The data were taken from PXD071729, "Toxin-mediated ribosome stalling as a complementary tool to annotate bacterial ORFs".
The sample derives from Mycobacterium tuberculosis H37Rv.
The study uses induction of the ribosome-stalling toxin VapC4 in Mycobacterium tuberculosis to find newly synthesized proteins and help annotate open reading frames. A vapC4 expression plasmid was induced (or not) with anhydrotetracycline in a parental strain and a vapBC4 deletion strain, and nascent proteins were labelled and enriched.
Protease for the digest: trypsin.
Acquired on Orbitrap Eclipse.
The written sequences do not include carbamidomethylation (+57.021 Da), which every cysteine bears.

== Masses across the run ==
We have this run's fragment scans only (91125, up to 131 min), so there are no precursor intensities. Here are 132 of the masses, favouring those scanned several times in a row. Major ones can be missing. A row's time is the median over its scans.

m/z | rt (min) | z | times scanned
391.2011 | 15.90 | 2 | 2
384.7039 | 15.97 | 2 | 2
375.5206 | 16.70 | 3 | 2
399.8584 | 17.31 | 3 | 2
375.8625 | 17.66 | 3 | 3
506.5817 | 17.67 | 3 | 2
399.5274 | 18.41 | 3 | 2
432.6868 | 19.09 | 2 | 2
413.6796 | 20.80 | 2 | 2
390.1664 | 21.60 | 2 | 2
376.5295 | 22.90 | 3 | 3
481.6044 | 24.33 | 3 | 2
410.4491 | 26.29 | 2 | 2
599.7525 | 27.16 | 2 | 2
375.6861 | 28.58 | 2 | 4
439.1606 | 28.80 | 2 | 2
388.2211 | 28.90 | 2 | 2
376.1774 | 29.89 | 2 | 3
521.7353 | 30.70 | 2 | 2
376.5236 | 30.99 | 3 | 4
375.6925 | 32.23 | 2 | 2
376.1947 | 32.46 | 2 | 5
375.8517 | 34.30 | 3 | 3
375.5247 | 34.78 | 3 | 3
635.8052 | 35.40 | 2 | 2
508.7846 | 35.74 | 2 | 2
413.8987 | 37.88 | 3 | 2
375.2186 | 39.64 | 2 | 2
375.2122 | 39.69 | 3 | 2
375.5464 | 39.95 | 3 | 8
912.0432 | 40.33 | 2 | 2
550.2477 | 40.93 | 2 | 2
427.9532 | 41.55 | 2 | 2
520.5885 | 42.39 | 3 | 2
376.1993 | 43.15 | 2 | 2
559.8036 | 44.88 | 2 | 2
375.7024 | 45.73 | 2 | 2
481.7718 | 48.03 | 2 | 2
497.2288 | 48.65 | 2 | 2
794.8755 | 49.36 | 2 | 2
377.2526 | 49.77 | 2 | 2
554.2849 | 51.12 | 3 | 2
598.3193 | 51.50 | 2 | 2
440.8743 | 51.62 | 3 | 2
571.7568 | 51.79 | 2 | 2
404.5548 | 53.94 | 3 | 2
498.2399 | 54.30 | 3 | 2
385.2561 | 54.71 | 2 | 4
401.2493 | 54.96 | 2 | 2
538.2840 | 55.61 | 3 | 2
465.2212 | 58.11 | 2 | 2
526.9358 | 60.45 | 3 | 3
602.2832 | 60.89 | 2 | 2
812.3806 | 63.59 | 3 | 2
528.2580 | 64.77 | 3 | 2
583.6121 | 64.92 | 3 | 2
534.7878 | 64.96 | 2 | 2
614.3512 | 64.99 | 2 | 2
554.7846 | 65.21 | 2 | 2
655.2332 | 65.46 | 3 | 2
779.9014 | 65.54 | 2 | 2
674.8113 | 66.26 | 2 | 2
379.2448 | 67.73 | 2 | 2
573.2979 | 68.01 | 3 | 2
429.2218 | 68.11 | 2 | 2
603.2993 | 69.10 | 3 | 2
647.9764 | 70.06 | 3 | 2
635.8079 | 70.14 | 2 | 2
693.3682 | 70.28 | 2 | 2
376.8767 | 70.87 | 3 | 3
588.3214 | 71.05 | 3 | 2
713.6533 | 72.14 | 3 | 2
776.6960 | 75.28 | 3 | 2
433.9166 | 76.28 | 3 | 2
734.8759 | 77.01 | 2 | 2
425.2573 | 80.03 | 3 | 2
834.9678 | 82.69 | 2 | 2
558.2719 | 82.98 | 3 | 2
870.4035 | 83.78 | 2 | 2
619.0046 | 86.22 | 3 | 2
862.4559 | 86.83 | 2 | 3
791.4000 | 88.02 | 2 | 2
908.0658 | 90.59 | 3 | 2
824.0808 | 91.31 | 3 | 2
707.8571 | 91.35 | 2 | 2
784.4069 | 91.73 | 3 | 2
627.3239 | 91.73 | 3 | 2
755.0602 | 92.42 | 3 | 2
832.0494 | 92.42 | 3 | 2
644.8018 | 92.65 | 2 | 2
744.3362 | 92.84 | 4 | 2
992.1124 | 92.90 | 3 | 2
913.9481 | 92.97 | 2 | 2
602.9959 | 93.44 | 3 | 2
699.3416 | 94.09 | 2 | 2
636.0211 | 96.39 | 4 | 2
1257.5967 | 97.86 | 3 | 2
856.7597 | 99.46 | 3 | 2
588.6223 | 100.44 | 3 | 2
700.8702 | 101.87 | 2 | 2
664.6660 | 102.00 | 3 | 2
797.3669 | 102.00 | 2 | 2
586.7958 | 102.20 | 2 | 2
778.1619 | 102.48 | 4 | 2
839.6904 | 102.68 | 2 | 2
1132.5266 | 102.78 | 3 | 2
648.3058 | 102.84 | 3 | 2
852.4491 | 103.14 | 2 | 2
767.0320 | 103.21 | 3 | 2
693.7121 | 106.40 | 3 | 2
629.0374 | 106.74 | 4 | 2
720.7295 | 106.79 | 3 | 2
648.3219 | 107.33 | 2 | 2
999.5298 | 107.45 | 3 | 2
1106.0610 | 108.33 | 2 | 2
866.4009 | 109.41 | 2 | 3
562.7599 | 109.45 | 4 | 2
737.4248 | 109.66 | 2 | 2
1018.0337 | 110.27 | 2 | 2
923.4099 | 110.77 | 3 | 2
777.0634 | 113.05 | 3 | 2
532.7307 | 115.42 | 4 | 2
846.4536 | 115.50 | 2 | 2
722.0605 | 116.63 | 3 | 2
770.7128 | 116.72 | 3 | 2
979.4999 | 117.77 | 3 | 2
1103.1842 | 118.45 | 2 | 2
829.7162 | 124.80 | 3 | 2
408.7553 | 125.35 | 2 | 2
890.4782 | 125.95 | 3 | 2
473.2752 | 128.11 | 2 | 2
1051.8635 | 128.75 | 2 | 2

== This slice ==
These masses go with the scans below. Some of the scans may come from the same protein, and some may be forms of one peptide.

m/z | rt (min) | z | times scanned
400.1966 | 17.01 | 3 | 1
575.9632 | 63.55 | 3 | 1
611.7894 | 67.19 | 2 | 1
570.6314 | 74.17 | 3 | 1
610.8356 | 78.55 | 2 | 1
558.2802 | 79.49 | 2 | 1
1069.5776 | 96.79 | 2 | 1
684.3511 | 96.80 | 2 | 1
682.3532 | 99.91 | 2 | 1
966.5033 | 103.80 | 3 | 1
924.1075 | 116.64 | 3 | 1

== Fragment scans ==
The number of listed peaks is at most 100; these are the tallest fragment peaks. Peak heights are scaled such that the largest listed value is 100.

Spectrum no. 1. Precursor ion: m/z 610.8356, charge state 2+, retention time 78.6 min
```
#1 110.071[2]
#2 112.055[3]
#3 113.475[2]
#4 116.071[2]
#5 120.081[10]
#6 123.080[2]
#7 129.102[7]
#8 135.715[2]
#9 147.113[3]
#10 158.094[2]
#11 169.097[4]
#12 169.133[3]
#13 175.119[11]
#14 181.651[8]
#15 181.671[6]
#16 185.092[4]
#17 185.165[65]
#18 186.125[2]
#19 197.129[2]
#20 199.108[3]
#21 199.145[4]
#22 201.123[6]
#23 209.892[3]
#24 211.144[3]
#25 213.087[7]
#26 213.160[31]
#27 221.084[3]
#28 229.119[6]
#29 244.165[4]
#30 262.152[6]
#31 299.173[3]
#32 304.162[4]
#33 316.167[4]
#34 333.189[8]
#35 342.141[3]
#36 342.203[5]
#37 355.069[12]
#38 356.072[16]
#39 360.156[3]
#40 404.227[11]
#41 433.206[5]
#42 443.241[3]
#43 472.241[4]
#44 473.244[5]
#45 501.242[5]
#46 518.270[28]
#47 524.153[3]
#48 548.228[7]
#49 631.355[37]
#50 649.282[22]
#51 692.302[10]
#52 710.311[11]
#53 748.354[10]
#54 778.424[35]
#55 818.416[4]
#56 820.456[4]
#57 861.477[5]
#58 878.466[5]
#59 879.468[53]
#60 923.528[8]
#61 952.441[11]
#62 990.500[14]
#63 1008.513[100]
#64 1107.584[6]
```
Fragment assignments: y1 +R at 175.119; y2 +S at 262.152; y3 +A at 333.189; y4 +A at 404.227; y5 +N at 518.270; y6 +L at 631.355; y7 +F at 778.424; y8 +T at 879.468; y9 +E at 1008.513; y10 +V at 1107.584; b2 +LV at 213.160; b3 +E at 342.203; y1-NH3 at 158.094; y3-NH3 at 316.167; y5-NH3 at 501.242; y9-H2O at 990.500; a2 at 185.165; int. VE-CO at 201.123; int. VE at 229.119; int. LNA at 299.173; imm(F) at 120.081
ID: LVETFLNAASR
Conf.: almost certain
From: Conserved protein (Rv2042c, O53486)

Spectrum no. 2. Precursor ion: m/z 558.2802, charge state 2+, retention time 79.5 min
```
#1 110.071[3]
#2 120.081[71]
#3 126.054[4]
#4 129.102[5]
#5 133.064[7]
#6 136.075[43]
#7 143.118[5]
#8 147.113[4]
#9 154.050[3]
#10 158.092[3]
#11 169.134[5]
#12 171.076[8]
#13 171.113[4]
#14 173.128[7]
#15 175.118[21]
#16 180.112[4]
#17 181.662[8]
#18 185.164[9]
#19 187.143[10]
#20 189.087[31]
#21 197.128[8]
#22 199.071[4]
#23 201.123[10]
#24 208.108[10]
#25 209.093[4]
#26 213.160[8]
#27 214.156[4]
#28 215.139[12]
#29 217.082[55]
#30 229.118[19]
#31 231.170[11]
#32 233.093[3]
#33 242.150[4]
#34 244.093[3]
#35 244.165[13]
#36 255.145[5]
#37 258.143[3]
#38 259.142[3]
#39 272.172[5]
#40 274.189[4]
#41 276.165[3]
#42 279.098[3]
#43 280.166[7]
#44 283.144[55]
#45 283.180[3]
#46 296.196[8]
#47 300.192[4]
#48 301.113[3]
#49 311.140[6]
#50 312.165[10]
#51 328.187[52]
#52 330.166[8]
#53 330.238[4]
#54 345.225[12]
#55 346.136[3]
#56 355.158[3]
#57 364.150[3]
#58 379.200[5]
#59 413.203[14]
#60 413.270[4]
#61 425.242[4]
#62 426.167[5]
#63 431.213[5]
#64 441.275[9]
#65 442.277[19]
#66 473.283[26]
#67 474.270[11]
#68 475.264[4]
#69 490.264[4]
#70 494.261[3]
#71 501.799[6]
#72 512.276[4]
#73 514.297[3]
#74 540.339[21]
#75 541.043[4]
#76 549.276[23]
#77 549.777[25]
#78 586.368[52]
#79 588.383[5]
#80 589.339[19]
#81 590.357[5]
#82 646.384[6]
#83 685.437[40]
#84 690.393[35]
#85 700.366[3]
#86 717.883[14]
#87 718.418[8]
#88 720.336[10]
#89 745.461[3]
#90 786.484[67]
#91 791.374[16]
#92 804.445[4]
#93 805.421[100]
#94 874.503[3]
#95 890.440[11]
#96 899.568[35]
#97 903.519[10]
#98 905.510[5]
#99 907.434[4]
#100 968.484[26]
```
Fragment assignments: y1 +R at 175.118; y2 +P at 272.172; y4 +IG at 442.277; y6 +TF at 690.393; y7 +D at 805.421; y8 +Y at 968.484; b2 +FY at 311.140; b3 +D at 426.167; y1-NH3 at 158.092; y2-NH3 at 255.145; y3-NH3 at 312.165; a2 at 283.144; precursor-H2O(2+) at 549.276; int. DTF at 364.150; imm(F) at 120.081; imm(Y) at 136.075; precursor-H2O(2+) isotope at 549.777
ID: FYDTFIGPR
Conf.: almost certain
From: Conserved protein (Rv2042c, O53486)

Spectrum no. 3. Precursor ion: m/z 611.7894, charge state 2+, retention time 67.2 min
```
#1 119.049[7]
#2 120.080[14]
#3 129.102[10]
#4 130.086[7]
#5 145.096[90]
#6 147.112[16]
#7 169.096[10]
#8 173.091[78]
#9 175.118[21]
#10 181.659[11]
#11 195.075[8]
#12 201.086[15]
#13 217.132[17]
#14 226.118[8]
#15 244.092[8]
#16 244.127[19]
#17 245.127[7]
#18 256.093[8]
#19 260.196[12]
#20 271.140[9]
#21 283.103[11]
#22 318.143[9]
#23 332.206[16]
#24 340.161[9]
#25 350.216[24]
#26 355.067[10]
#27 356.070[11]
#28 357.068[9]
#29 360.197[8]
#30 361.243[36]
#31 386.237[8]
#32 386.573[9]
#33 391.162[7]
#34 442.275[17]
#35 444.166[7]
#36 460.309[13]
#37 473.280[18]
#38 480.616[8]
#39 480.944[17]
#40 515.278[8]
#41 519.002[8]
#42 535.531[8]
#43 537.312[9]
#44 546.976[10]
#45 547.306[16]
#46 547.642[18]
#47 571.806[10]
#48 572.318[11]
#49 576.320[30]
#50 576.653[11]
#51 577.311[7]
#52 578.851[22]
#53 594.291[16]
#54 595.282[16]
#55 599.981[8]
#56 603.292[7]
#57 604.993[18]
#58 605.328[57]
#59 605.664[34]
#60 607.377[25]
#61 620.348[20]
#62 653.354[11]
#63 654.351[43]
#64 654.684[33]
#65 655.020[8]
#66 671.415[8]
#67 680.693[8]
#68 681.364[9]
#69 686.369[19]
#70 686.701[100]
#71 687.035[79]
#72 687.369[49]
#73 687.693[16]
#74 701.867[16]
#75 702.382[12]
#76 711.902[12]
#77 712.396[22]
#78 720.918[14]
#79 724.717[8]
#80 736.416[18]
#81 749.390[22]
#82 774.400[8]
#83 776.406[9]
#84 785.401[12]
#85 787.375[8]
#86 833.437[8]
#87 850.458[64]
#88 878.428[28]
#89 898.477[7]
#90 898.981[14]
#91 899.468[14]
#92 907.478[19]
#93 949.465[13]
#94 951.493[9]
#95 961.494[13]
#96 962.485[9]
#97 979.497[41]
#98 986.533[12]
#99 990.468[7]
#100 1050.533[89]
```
Fragment assignments: y1 +R at 175.118; y4 +GGA at 360.197; y5 +L at 473.280; y6 +F at 620.348; y7 +E at 749.390; y8 +E at 878.428; y9 +A at 949.465; b3-H2O at 256.093; imm(F) at 120.080
ID: GDTAEEFLGGAR
Conf.: highly likely
From: Cobyric acid synthase (cobQ, P9WP95)
Probably mixed in: TAAENEFVTLK/2 at m/z 611.82, with y1 at 147.112; b2 at 173.091; b3 at 244.127; y2 at 260.196; y3 at 361.243; y4 at 460.309; y5 at 607.377; y6 at 736.416; y7 at 850.458; y8 at 979.497

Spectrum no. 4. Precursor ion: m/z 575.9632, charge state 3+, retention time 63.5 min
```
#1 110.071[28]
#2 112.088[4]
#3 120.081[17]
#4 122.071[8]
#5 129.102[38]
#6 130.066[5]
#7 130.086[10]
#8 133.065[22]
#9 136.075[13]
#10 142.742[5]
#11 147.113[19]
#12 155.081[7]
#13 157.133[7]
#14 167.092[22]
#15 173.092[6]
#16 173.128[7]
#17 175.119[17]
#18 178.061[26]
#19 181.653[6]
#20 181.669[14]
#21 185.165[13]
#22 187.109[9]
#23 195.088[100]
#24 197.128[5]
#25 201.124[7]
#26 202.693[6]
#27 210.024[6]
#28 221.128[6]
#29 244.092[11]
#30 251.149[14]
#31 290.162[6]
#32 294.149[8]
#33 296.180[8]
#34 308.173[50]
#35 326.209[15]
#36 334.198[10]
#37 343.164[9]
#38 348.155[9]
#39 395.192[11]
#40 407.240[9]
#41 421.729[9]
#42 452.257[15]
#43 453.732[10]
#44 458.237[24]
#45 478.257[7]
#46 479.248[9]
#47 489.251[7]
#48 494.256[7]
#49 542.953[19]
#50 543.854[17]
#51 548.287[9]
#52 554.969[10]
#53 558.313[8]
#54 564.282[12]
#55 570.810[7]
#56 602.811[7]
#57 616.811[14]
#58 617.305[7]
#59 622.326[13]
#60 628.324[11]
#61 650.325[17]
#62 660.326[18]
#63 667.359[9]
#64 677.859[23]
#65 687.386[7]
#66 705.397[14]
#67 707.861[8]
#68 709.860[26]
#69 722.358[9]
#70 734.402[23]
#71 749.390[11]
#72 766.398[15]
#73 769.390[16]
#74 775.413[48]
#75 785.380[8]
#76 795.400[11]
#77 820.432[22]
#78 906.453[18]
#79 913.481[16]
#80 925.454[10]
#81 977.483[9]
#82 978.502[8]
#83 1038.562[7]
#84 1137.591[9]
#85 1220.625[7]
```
Fragment assignments: y1 +K at 147.113; y2 +M(+15.99) at 294.149; y3 +T at 395.192; y4 +V at 494.256; y5 +Q at 622.326; y6 +F at 769.390; y7 +H at 906.453; y7(2+) at 453.732; y8 +A at 977.483; y8(2+) at 489.251; y11(2+) +GAV at 602.811; y12(2+) +D at 660.326; y13(2+) +V at 709.860; y14(2+) +L at 766.398; b2 +GH at 195.088; b3 +L at 308.173; b4 +V at 407.240; b7 +DGA at 650.325; b8 +V at 749.390; b9 +A at 820.432; b10(2+) +H at 479.248; b12(2+) +FQ at 616.811; y1-H2O at 129.102; y1-NH3 at 130.086; y6-CH4SO at 705.397; y7-CH4SO(2+) at 421.729; y11-CH4SO(2+) at 570.810; y12-CH4SO(2+) at 628.324; y13-CH4SO(2+) at 677.859; y14-CH4SO(2+) at 734.402; b3-H2O at 290.162; b14-H2O(2+) at 707.861; a2 at 167.092; int. VT-CO at 173.128; int. VT at 201.124; int. DGA at 244.092; int. HL at 251.149; int. VDGA at 343.164; imm(H) at 110.071; imm(F) at 120.081
ID: GHLVDGAVAHFQVTM(+15.99)K
Conf.: almost certain
From: Conserved protein (Rv1498A, I6XY36)

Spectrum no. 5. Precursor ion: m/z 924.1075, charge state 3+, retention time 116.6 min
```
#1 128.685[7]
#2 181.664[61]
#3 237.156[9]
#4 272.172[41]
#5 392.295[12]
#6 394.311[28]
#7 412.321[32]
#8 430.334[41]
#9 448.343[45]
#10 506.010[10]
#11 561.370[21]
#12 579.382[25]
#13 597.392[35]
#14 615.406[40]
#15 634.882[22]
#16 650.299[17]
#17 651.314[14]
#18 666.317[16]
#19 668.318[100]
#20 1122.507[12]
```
Fragment assignments: none made
ID: no peptide assigned

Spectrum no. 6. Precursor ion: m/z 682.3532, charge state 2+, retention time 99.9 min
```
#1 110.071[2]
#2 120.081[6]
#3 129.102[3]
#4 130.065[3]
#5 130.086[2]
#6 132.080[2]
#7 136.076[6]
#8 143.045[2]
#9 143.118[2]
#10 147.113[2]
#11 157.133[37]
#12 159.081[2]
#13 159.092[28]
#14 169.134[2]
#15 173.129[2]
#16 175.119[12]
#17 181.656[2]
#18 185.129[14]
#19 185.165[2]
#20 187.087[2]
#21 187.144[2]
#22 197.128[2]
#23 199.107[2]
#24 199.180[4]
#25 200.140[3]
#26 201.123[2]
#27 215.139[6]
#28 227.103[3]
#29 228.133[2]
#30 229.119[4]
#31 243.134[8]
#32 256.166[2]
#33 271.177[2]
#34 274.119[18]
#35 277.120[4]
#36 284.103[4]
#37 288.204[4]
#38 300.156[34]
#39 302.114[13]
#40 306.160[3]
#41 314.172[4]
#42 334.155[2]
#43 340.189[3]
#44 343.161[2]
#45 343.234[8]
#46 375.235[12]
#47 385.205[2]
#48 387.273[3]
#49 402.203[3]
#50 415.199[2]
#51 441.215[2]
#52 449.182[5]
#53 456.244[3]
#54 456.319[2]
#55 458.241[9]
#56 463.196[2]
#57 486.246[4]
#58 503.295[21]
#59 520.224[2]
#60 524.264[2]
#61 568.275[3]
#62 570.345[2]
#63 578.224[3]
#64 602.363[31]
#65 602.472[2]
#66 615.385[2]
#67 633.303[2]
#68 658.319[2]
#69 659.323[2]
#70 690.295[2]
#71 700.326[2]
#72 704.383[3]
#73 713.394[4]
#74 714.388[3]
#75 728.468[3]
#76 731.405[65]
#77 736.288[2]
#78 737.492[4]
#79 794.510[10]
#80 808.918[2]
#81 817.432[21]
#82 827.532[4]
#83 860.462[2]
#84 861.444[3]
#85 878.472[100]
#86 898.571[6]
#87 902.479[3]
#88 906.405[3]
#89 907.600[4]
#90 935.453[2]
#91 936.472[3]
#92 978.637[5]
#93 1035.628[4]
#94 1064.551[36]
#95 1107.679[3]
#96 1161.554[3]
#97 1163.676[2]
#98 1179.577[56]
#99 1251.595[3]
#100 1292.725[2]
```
Fragment assignments: y1 +R at 175.119; y2 +I at 288.204; y3 +S at 375.235; y4 +Q at 503.295; y5 +V at 602.363; y6 +E at 731.405; y7 +F at 878.472; y8 +W at 1064.551; y9 +D at 1179.577; b2 +AL at 185.129; b3 +D at 300.156; b5 +WF at 633.303; y2-NH3 at 271.177; y6-H2O at 713.394; y7-H2O at 860.462; y7-NH3 at 861.444; y8-NH3(2+) at 524.264; a2 at 157.133; int. SI-CO at 173.129; int. VQ-CO at 200.140; int. SI at 201.123; int. VQ at 228.133; int. LD at 229.119; int. DW-CO at 274.119; int. FE at 277.120; int. DW at 302.114; int. WF-CO at 306.160; int. WF at 334.155; int. LDW at 415.199; int. DWF at 449.182; int. WFE at 463.196; int. DWFE at 578.224; imm(F) at 120.081; imm(W) at 159.092
ID: ALDWFEVQSIR
Conf.: almost certain
From: Conserved protein (Rv1498A, I6XY36)
Probably mixed in: AAIEALGPIALPVK/2 at m/z 681.92, with y1 at 147.113; b3 at 256.166; y3 at 343.234; b5 at 456.244; y4 at 456.319; y7 at 737.492; y8 at 794.510; y9 at 907.600; y10 at 978.637; y11 at 1107.679

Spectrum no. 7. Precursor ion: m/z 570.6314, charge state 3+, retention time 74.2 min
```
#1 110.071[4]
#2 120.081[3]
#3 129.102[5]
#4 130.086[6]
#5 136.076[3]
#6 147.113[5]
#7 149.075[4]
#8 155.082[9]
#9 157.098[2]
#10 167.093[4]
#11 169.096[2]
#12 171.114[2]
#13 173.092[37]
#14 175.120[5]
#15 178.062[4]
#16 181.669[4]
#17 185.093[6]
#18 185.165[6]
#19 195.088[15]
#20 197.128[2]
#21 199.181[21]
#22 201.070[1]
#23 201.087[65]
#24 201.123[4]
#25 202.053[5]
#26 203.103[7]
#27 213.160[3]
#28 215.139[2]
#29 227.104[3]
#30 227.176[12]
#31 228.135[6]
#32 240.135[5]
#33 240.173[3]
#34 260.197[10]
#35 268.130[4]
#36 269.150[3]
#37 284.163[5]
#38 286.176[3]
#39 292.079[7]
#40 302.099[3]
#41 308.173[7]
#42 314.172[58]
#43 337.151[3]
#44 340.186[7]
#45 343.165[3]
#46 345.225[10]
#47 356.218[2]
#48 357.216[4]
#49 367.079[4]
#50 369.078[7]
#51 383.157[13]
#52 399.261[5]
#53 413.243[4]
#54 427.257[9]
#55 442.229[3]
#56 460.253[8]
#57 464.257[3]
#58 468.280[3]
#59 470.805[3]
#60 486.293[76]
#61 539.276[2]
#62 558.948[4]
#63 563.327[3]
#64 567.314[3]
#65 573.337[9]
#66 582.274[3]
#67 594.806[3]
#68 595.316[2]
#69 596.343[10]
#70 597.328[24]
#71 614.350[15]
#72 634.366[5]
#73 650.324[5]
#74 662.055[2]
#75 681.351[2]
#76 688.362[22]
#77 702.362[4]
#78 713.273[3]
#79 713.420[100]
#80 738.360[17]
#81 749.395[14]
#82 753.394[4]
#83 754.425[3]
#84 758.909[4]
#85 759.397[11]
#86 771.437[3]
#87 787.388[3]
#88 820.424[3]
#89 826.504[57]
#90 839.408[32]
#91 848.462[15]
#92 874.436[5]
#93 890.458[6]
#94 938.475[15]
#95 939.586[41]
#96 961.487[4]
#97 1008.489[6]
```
Relative to scan 4, this peptide measures about 16.00 Da lighter. Shared peaks include that scan's b2, b3, b7, b8, b9 and y1. Shifted by that mass, divided by the ion's charge: scan 4's y6 to 753.394, y7 to 890.458, y8 to 961.487, y11(2+) to 594.806.
Fragment assignments: y1 +K at 147.113; y6 at 753.394; y7 +H at 890.458; y8 +A at 961.487; y11(2+) +GAV at 594.806; b2 +GH at 195.088; b3 +L at 308.173; b7 at 650.324; b8 +V at 749.395; b9 +A at 820.424; y1-H2O at 129.102; y1-NH3 at 130.086; y4-H2O at 460.253; a2 at 167.093; imm(H) at 110.071; imm(F) at 120.081
ID: GHLVDGAVAHFQVTMK
Conf.: highly likely
From: Conserved protein (Rv1498A, I6XY36)
Probably mixed in: MCVDAVAFAR/2 at m/z 570.27, with y1 at 175.120; b2 at 292.079; y5 at 563.327; y6 at 634.366; y8 at 848.462; y9 at 1008.489

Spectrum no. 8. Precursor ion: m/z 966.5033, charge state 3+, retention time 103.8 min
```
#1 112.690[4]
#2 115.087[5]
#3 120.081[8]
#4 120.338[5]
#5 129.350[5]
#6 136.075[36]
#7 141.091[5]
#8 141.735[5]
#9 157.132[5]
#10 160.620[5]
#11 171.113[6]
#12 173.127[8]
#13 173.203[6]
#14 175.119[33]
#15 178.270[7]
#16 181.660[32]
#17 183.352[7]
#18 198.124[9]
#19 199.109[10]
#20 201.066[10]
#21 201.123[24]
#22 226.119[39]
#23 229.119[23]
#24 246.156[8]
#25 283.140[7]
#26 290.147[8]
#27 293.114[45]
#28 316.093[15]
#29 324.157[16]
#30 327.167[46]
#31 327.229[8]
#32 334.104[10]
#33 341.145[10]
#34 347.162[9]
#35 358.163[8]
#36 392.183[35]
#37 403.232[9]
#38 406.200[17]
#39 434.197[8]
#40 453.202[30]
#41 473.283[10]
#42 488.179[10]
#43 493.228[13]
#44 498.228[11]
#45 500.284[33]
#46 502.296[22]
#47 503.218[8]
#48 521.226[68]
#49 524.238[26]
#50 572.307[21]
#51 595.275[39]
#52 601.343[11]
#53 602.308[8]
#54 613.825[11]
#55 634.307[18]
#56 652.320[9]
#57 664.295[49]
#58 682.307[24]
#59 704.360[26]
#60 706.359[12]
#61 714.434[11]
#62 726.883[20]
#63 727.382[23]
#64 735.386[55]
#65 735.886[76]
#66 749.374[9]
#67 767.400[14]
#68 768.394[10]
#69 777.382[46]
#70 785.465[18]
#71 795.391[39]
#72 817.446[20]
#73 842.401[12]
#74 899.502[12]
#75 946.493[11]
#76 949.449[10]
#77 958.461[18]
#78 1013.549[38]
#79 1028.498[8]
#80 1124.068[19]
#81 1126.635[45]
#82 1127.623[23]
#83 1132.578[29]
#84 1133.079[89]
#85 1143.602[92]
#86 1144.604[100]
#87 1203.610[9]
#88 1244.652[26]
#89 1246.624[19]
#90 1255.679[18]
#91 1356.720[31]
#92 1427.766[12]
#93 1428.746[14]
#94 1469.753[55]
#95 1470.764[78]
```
Fragment assignments: y1 +R at 175.119; y2 +A at 246.156; y5 +GGL at 473.283; y6 +Q at 601.343; y7 +I at 714.434; y8 +A at 785.465; y12 at 1127.623; b13 at 1470.764; b13(2+) at 735.886; b13-H2O(2+) at 726.883; b13-NH3(2+) at 727.382; b23-H2O(2+) at 1203.610; imm(Y) at 136.075
ID: SNHTYRVIEIVGTSPDGVDAAIQGGLAR with an M+1 precursor
Conf.: highly likely
From: Conserved protein (Rv1498A, I6XY36)

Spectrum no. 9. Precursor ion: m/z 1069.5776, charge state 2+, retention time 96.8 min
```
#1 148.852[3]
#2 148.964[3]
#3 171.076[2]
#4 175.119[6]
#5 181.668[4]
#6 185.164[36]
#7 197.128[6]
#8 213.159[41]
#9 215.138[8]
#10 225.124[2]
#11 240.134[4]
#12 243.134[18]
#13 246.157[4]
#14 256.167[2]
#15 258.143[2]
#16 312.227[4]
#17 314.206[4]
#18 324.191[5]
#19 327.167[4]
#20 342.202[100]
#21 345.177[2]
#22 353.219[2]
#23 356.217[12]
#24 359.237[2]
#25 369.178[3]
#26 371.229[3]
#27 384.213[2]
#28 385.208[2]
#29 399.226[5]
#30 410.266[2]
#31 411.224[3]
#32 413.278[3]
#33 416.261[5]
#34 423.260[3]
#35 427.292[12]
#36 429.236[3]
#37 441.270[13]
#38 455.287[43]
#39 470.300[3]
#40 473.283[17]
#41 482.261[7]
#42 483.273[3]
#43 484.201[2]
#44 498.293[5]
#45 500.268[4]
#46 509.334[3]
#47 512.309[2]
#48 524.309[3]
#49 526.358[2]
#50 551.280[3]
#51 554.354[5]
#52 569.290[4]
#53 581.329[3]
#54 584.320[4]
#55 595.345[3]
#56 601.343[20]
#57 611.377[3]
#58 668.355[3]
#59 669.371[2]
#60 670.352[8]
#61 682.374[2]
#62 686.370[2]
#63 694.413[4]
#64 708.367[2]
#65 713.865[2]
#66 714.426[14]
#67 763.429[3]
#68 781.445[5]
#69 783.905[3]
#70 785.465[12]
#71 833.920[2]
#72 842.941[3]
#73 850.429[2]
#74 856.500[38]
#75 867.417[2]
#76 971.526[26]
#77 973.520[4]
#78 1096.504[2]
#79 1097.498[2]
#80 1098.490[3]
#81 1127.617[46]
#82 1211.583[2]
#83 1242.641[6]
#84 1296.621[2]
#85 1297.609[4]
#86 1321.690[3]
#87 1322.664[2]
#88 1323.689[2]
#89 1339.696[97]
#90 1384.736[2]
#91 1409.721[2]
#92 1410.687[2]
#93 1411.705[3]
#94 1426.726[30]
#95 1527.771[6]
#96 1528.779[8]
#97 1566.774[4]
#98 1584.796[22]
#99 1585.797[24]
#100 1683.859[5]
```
Fragment assignments: y1 +R at 175.119; y2 +A at 246.157; y3 +L at 359.237; y4 +G at 416.261; y5 +G at 473.283; y6 +Q at 601.343; y7 +I at 714.426; y8 +A at 785.465; y9 +A at 856.500; y10 +D at 971.526; y12 +GV at 1127.617; y13 +D at 1242.641; y14 +P at 1339.696; y14(2+) at 670.352; y15 +S at 1426.726; y15(2+) at 713.865; y16 +T at 1527.771; y17 +G at 1584.796; y18 +V at 1683.859; b2 +VI at 213.159; b3 +E at 342.202; b4 +I at 455.287; b5 +V at 554.354; b6 +G at 611.377; y6-NH3 at 584.320; y14-H2O at 1321.690; y14-NH3 at 1322.664; y17-H2O at 1566.774; y18-NH3(2+) at 833.920; b3-H2O at 324.191; b7-H2O at 694.413; b8-H2O at 781.445; a2 at 185.164; a3 at 314.206; a4 at 427.292; a5 at 526.358; int. IE-CO at 215.138; int. IE-H2O at 225.124; int. VGT-H2O at 240.134; int. IE at 243.134; int. AAI at 256.167; int. VGT at 258.143; int. VGTS at 345.177; int. IEI at 356.217; int. PDGV at 369.178; int. IVGT at 371.229; int. EIVG at 399.226; int. PDGVD at 484.201; y16 isotope at 1528.779; y17 isotope at 1585.797
ID: VIEIVGTSPDGVDAAIQGGLAR
Conf.: almost certain
From: Conserved protein (Rv1498A, I6XY36)

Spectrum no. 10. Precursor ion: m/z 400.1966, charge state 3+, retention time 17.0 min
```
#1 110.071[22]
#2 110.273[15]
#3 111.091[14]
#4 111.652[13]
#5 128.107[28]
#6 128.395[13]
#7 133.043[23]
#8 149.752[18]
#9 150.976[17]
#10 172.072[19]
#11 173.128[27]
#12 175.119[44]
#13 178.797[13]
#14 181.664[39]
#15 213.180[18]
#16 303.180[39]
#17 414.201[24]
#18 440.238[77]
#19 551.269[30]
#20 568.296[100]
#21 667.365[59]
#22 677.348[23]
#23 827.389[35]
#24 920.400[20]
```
Fragment assignments: y1 +R at 175.119; y2 +Q at 303.180; y3 +H at 440.238; y4 +Q at 568.296; y5 +V at 667.365; y6 +C at 827.389; y6(2+) at 414.201; y4-NH3 at 551.269; a2 at 173.128; int. GN at 172.072; imm(H) at 110.071; imm(C(cam)) at 133.043
ID: VTGNCVQHQR
Conf.: almost certain
From: Small ribosomal subunit protein bS18A (rpsR1, P9WH49)

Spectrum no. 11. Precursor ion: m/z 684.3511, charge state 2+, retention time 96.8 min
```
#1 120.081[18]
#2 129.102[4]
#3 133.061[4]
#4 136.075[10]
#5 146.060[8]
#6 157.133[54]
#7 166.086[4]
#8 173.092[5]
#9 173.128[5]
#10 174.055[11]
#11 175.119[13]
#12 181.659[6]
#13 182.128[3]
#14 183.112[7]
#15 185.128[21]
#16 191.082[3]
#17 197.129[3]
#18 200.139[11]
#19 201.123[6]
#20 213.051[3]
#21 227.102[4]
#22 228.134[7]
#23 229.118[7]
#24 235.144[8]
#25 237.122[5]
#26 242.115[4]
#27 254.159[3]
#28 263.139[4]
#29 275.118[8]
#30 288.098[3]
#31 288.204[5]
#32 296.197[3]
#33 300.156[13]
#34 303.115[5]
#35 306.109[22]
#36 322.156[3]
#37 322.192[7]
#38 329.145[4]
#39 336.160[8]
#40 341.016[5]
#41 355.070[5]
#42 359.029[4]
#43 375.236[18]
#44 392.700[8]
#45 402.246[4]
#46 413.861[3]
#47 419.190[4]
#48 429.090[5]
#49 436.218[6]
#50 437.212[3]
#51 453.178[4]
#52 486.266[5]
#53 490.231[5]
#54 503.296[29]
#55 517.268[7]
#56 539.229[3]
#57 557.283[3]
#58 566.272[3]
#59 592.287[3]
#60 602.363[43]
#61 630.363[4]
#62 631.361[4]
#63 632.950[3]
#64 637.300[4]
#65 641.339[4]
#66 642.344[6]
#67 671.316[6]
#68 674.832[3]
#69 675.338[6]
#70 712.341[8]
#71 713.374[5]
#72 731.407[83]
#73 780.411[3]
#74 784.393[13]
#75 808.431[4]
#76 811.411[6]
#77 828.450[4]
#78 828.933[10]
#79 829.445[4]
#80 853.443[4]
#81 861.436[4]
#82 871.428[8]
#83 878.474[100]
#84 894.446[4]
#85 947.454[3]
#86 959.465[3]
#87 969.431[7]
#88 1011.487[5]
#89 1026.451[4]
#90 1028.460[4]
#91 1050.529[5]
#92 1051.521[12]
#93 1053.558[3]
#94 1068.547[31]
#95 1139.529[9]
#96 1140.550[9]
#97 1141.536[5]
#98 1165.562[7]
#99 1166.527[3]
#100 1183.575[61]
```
Compared with scan 6, the neutral mass is about 4.00 Da heavier. Shared peaks include scan 6's b3, y1, y2, y3, y4, y5, y6 and y7. Shifted by that mass: scan 6's b5 to 637.300, y8 to 1068.547, y9 to 1183.575.
Fragment assignments: y1 +R at 175.119; y2 +I at 288.204; y3 +S at 375.236; y4 +Q at 503.296; y5 +V at 602.363; y6 +E at 731.407; y7 +F at 878.474; y8 +W(+3.99) at 1068.547; y9 +D at 1183.575; y9(2+) at 592.287; b2 +AL at 185.128; b3 +D at 300.156; b4 +W(+3.99) at 490.231; b5 +F at 637.300; y4-NH3 at 486.266; y8-NH3 at 1051.521; y9-H2O at 1165.562; a2 at 157.133; int. SI-CO at 173.128; int. SI-H2O at 183.112; int. VQ-CO at 200.139; int. SI at 201.123; int. VQ at 228.134; int. LD at 229.118; int. DW(+3.99) at 306.109; int. DW(+3.99)F at 453.178; imm(F) at 120.081
ID: ALDW(+3.99)FEVQSIR
Conf.: highly likely
From: Conserved protein (Rv1498A, I6XY36)

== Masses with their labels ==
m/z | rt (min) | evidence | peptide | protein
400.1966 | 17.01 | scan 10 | VTGNCVQHQR | rpsR1
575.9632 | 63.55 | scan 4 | GHLVDGAVAHFQVTM(+15.99)K | Conserved protein (I6XY36)
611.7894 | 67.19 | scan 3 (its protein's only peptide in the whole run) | GDTAEEFLGGAR | cobQ (rests on one peptide)
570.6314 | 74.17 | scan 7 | GHLVDGAVAHFQVTMK | Conserved protein (I6XY36)
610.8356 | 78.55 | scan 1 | LVETFLNAASR | Conserved protein (O53486)
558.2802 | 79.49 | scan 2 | FYDTFIGPR | Conserved protein (O53486)
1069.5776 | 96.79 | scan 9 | VIEIVGTSPDGVDAAIQGGLAR | Conserved protein (I6XY36)
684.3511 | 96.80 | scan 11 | ALDW(+3.99)FEVQSIR | Conserved protein (I6XY36)
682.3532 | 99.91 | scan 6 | ALDWFEVQSIR | Conserved protein (I6XY36)
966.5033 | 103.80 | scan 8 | SNHTYRVIEIVGTSPDGVDAAIQGGLAR with an M+1 precursor | Conserved protein (I6XY36)
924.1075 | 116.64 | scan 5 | unassigned | -

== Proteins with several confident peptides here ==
- Scans 1 and 2: 2 peptides of Conserved protein (Rv2042c, O53486). These scans cover residues 56-64 and 175-185 of its 265 residues.
- Scans 4, 6, 7, 8, 9 and 11: 4 peptides of Conserved protein (Rv1498A, I6XY36). These scans cover residues 2-29 and 36-62 of its 70 residues.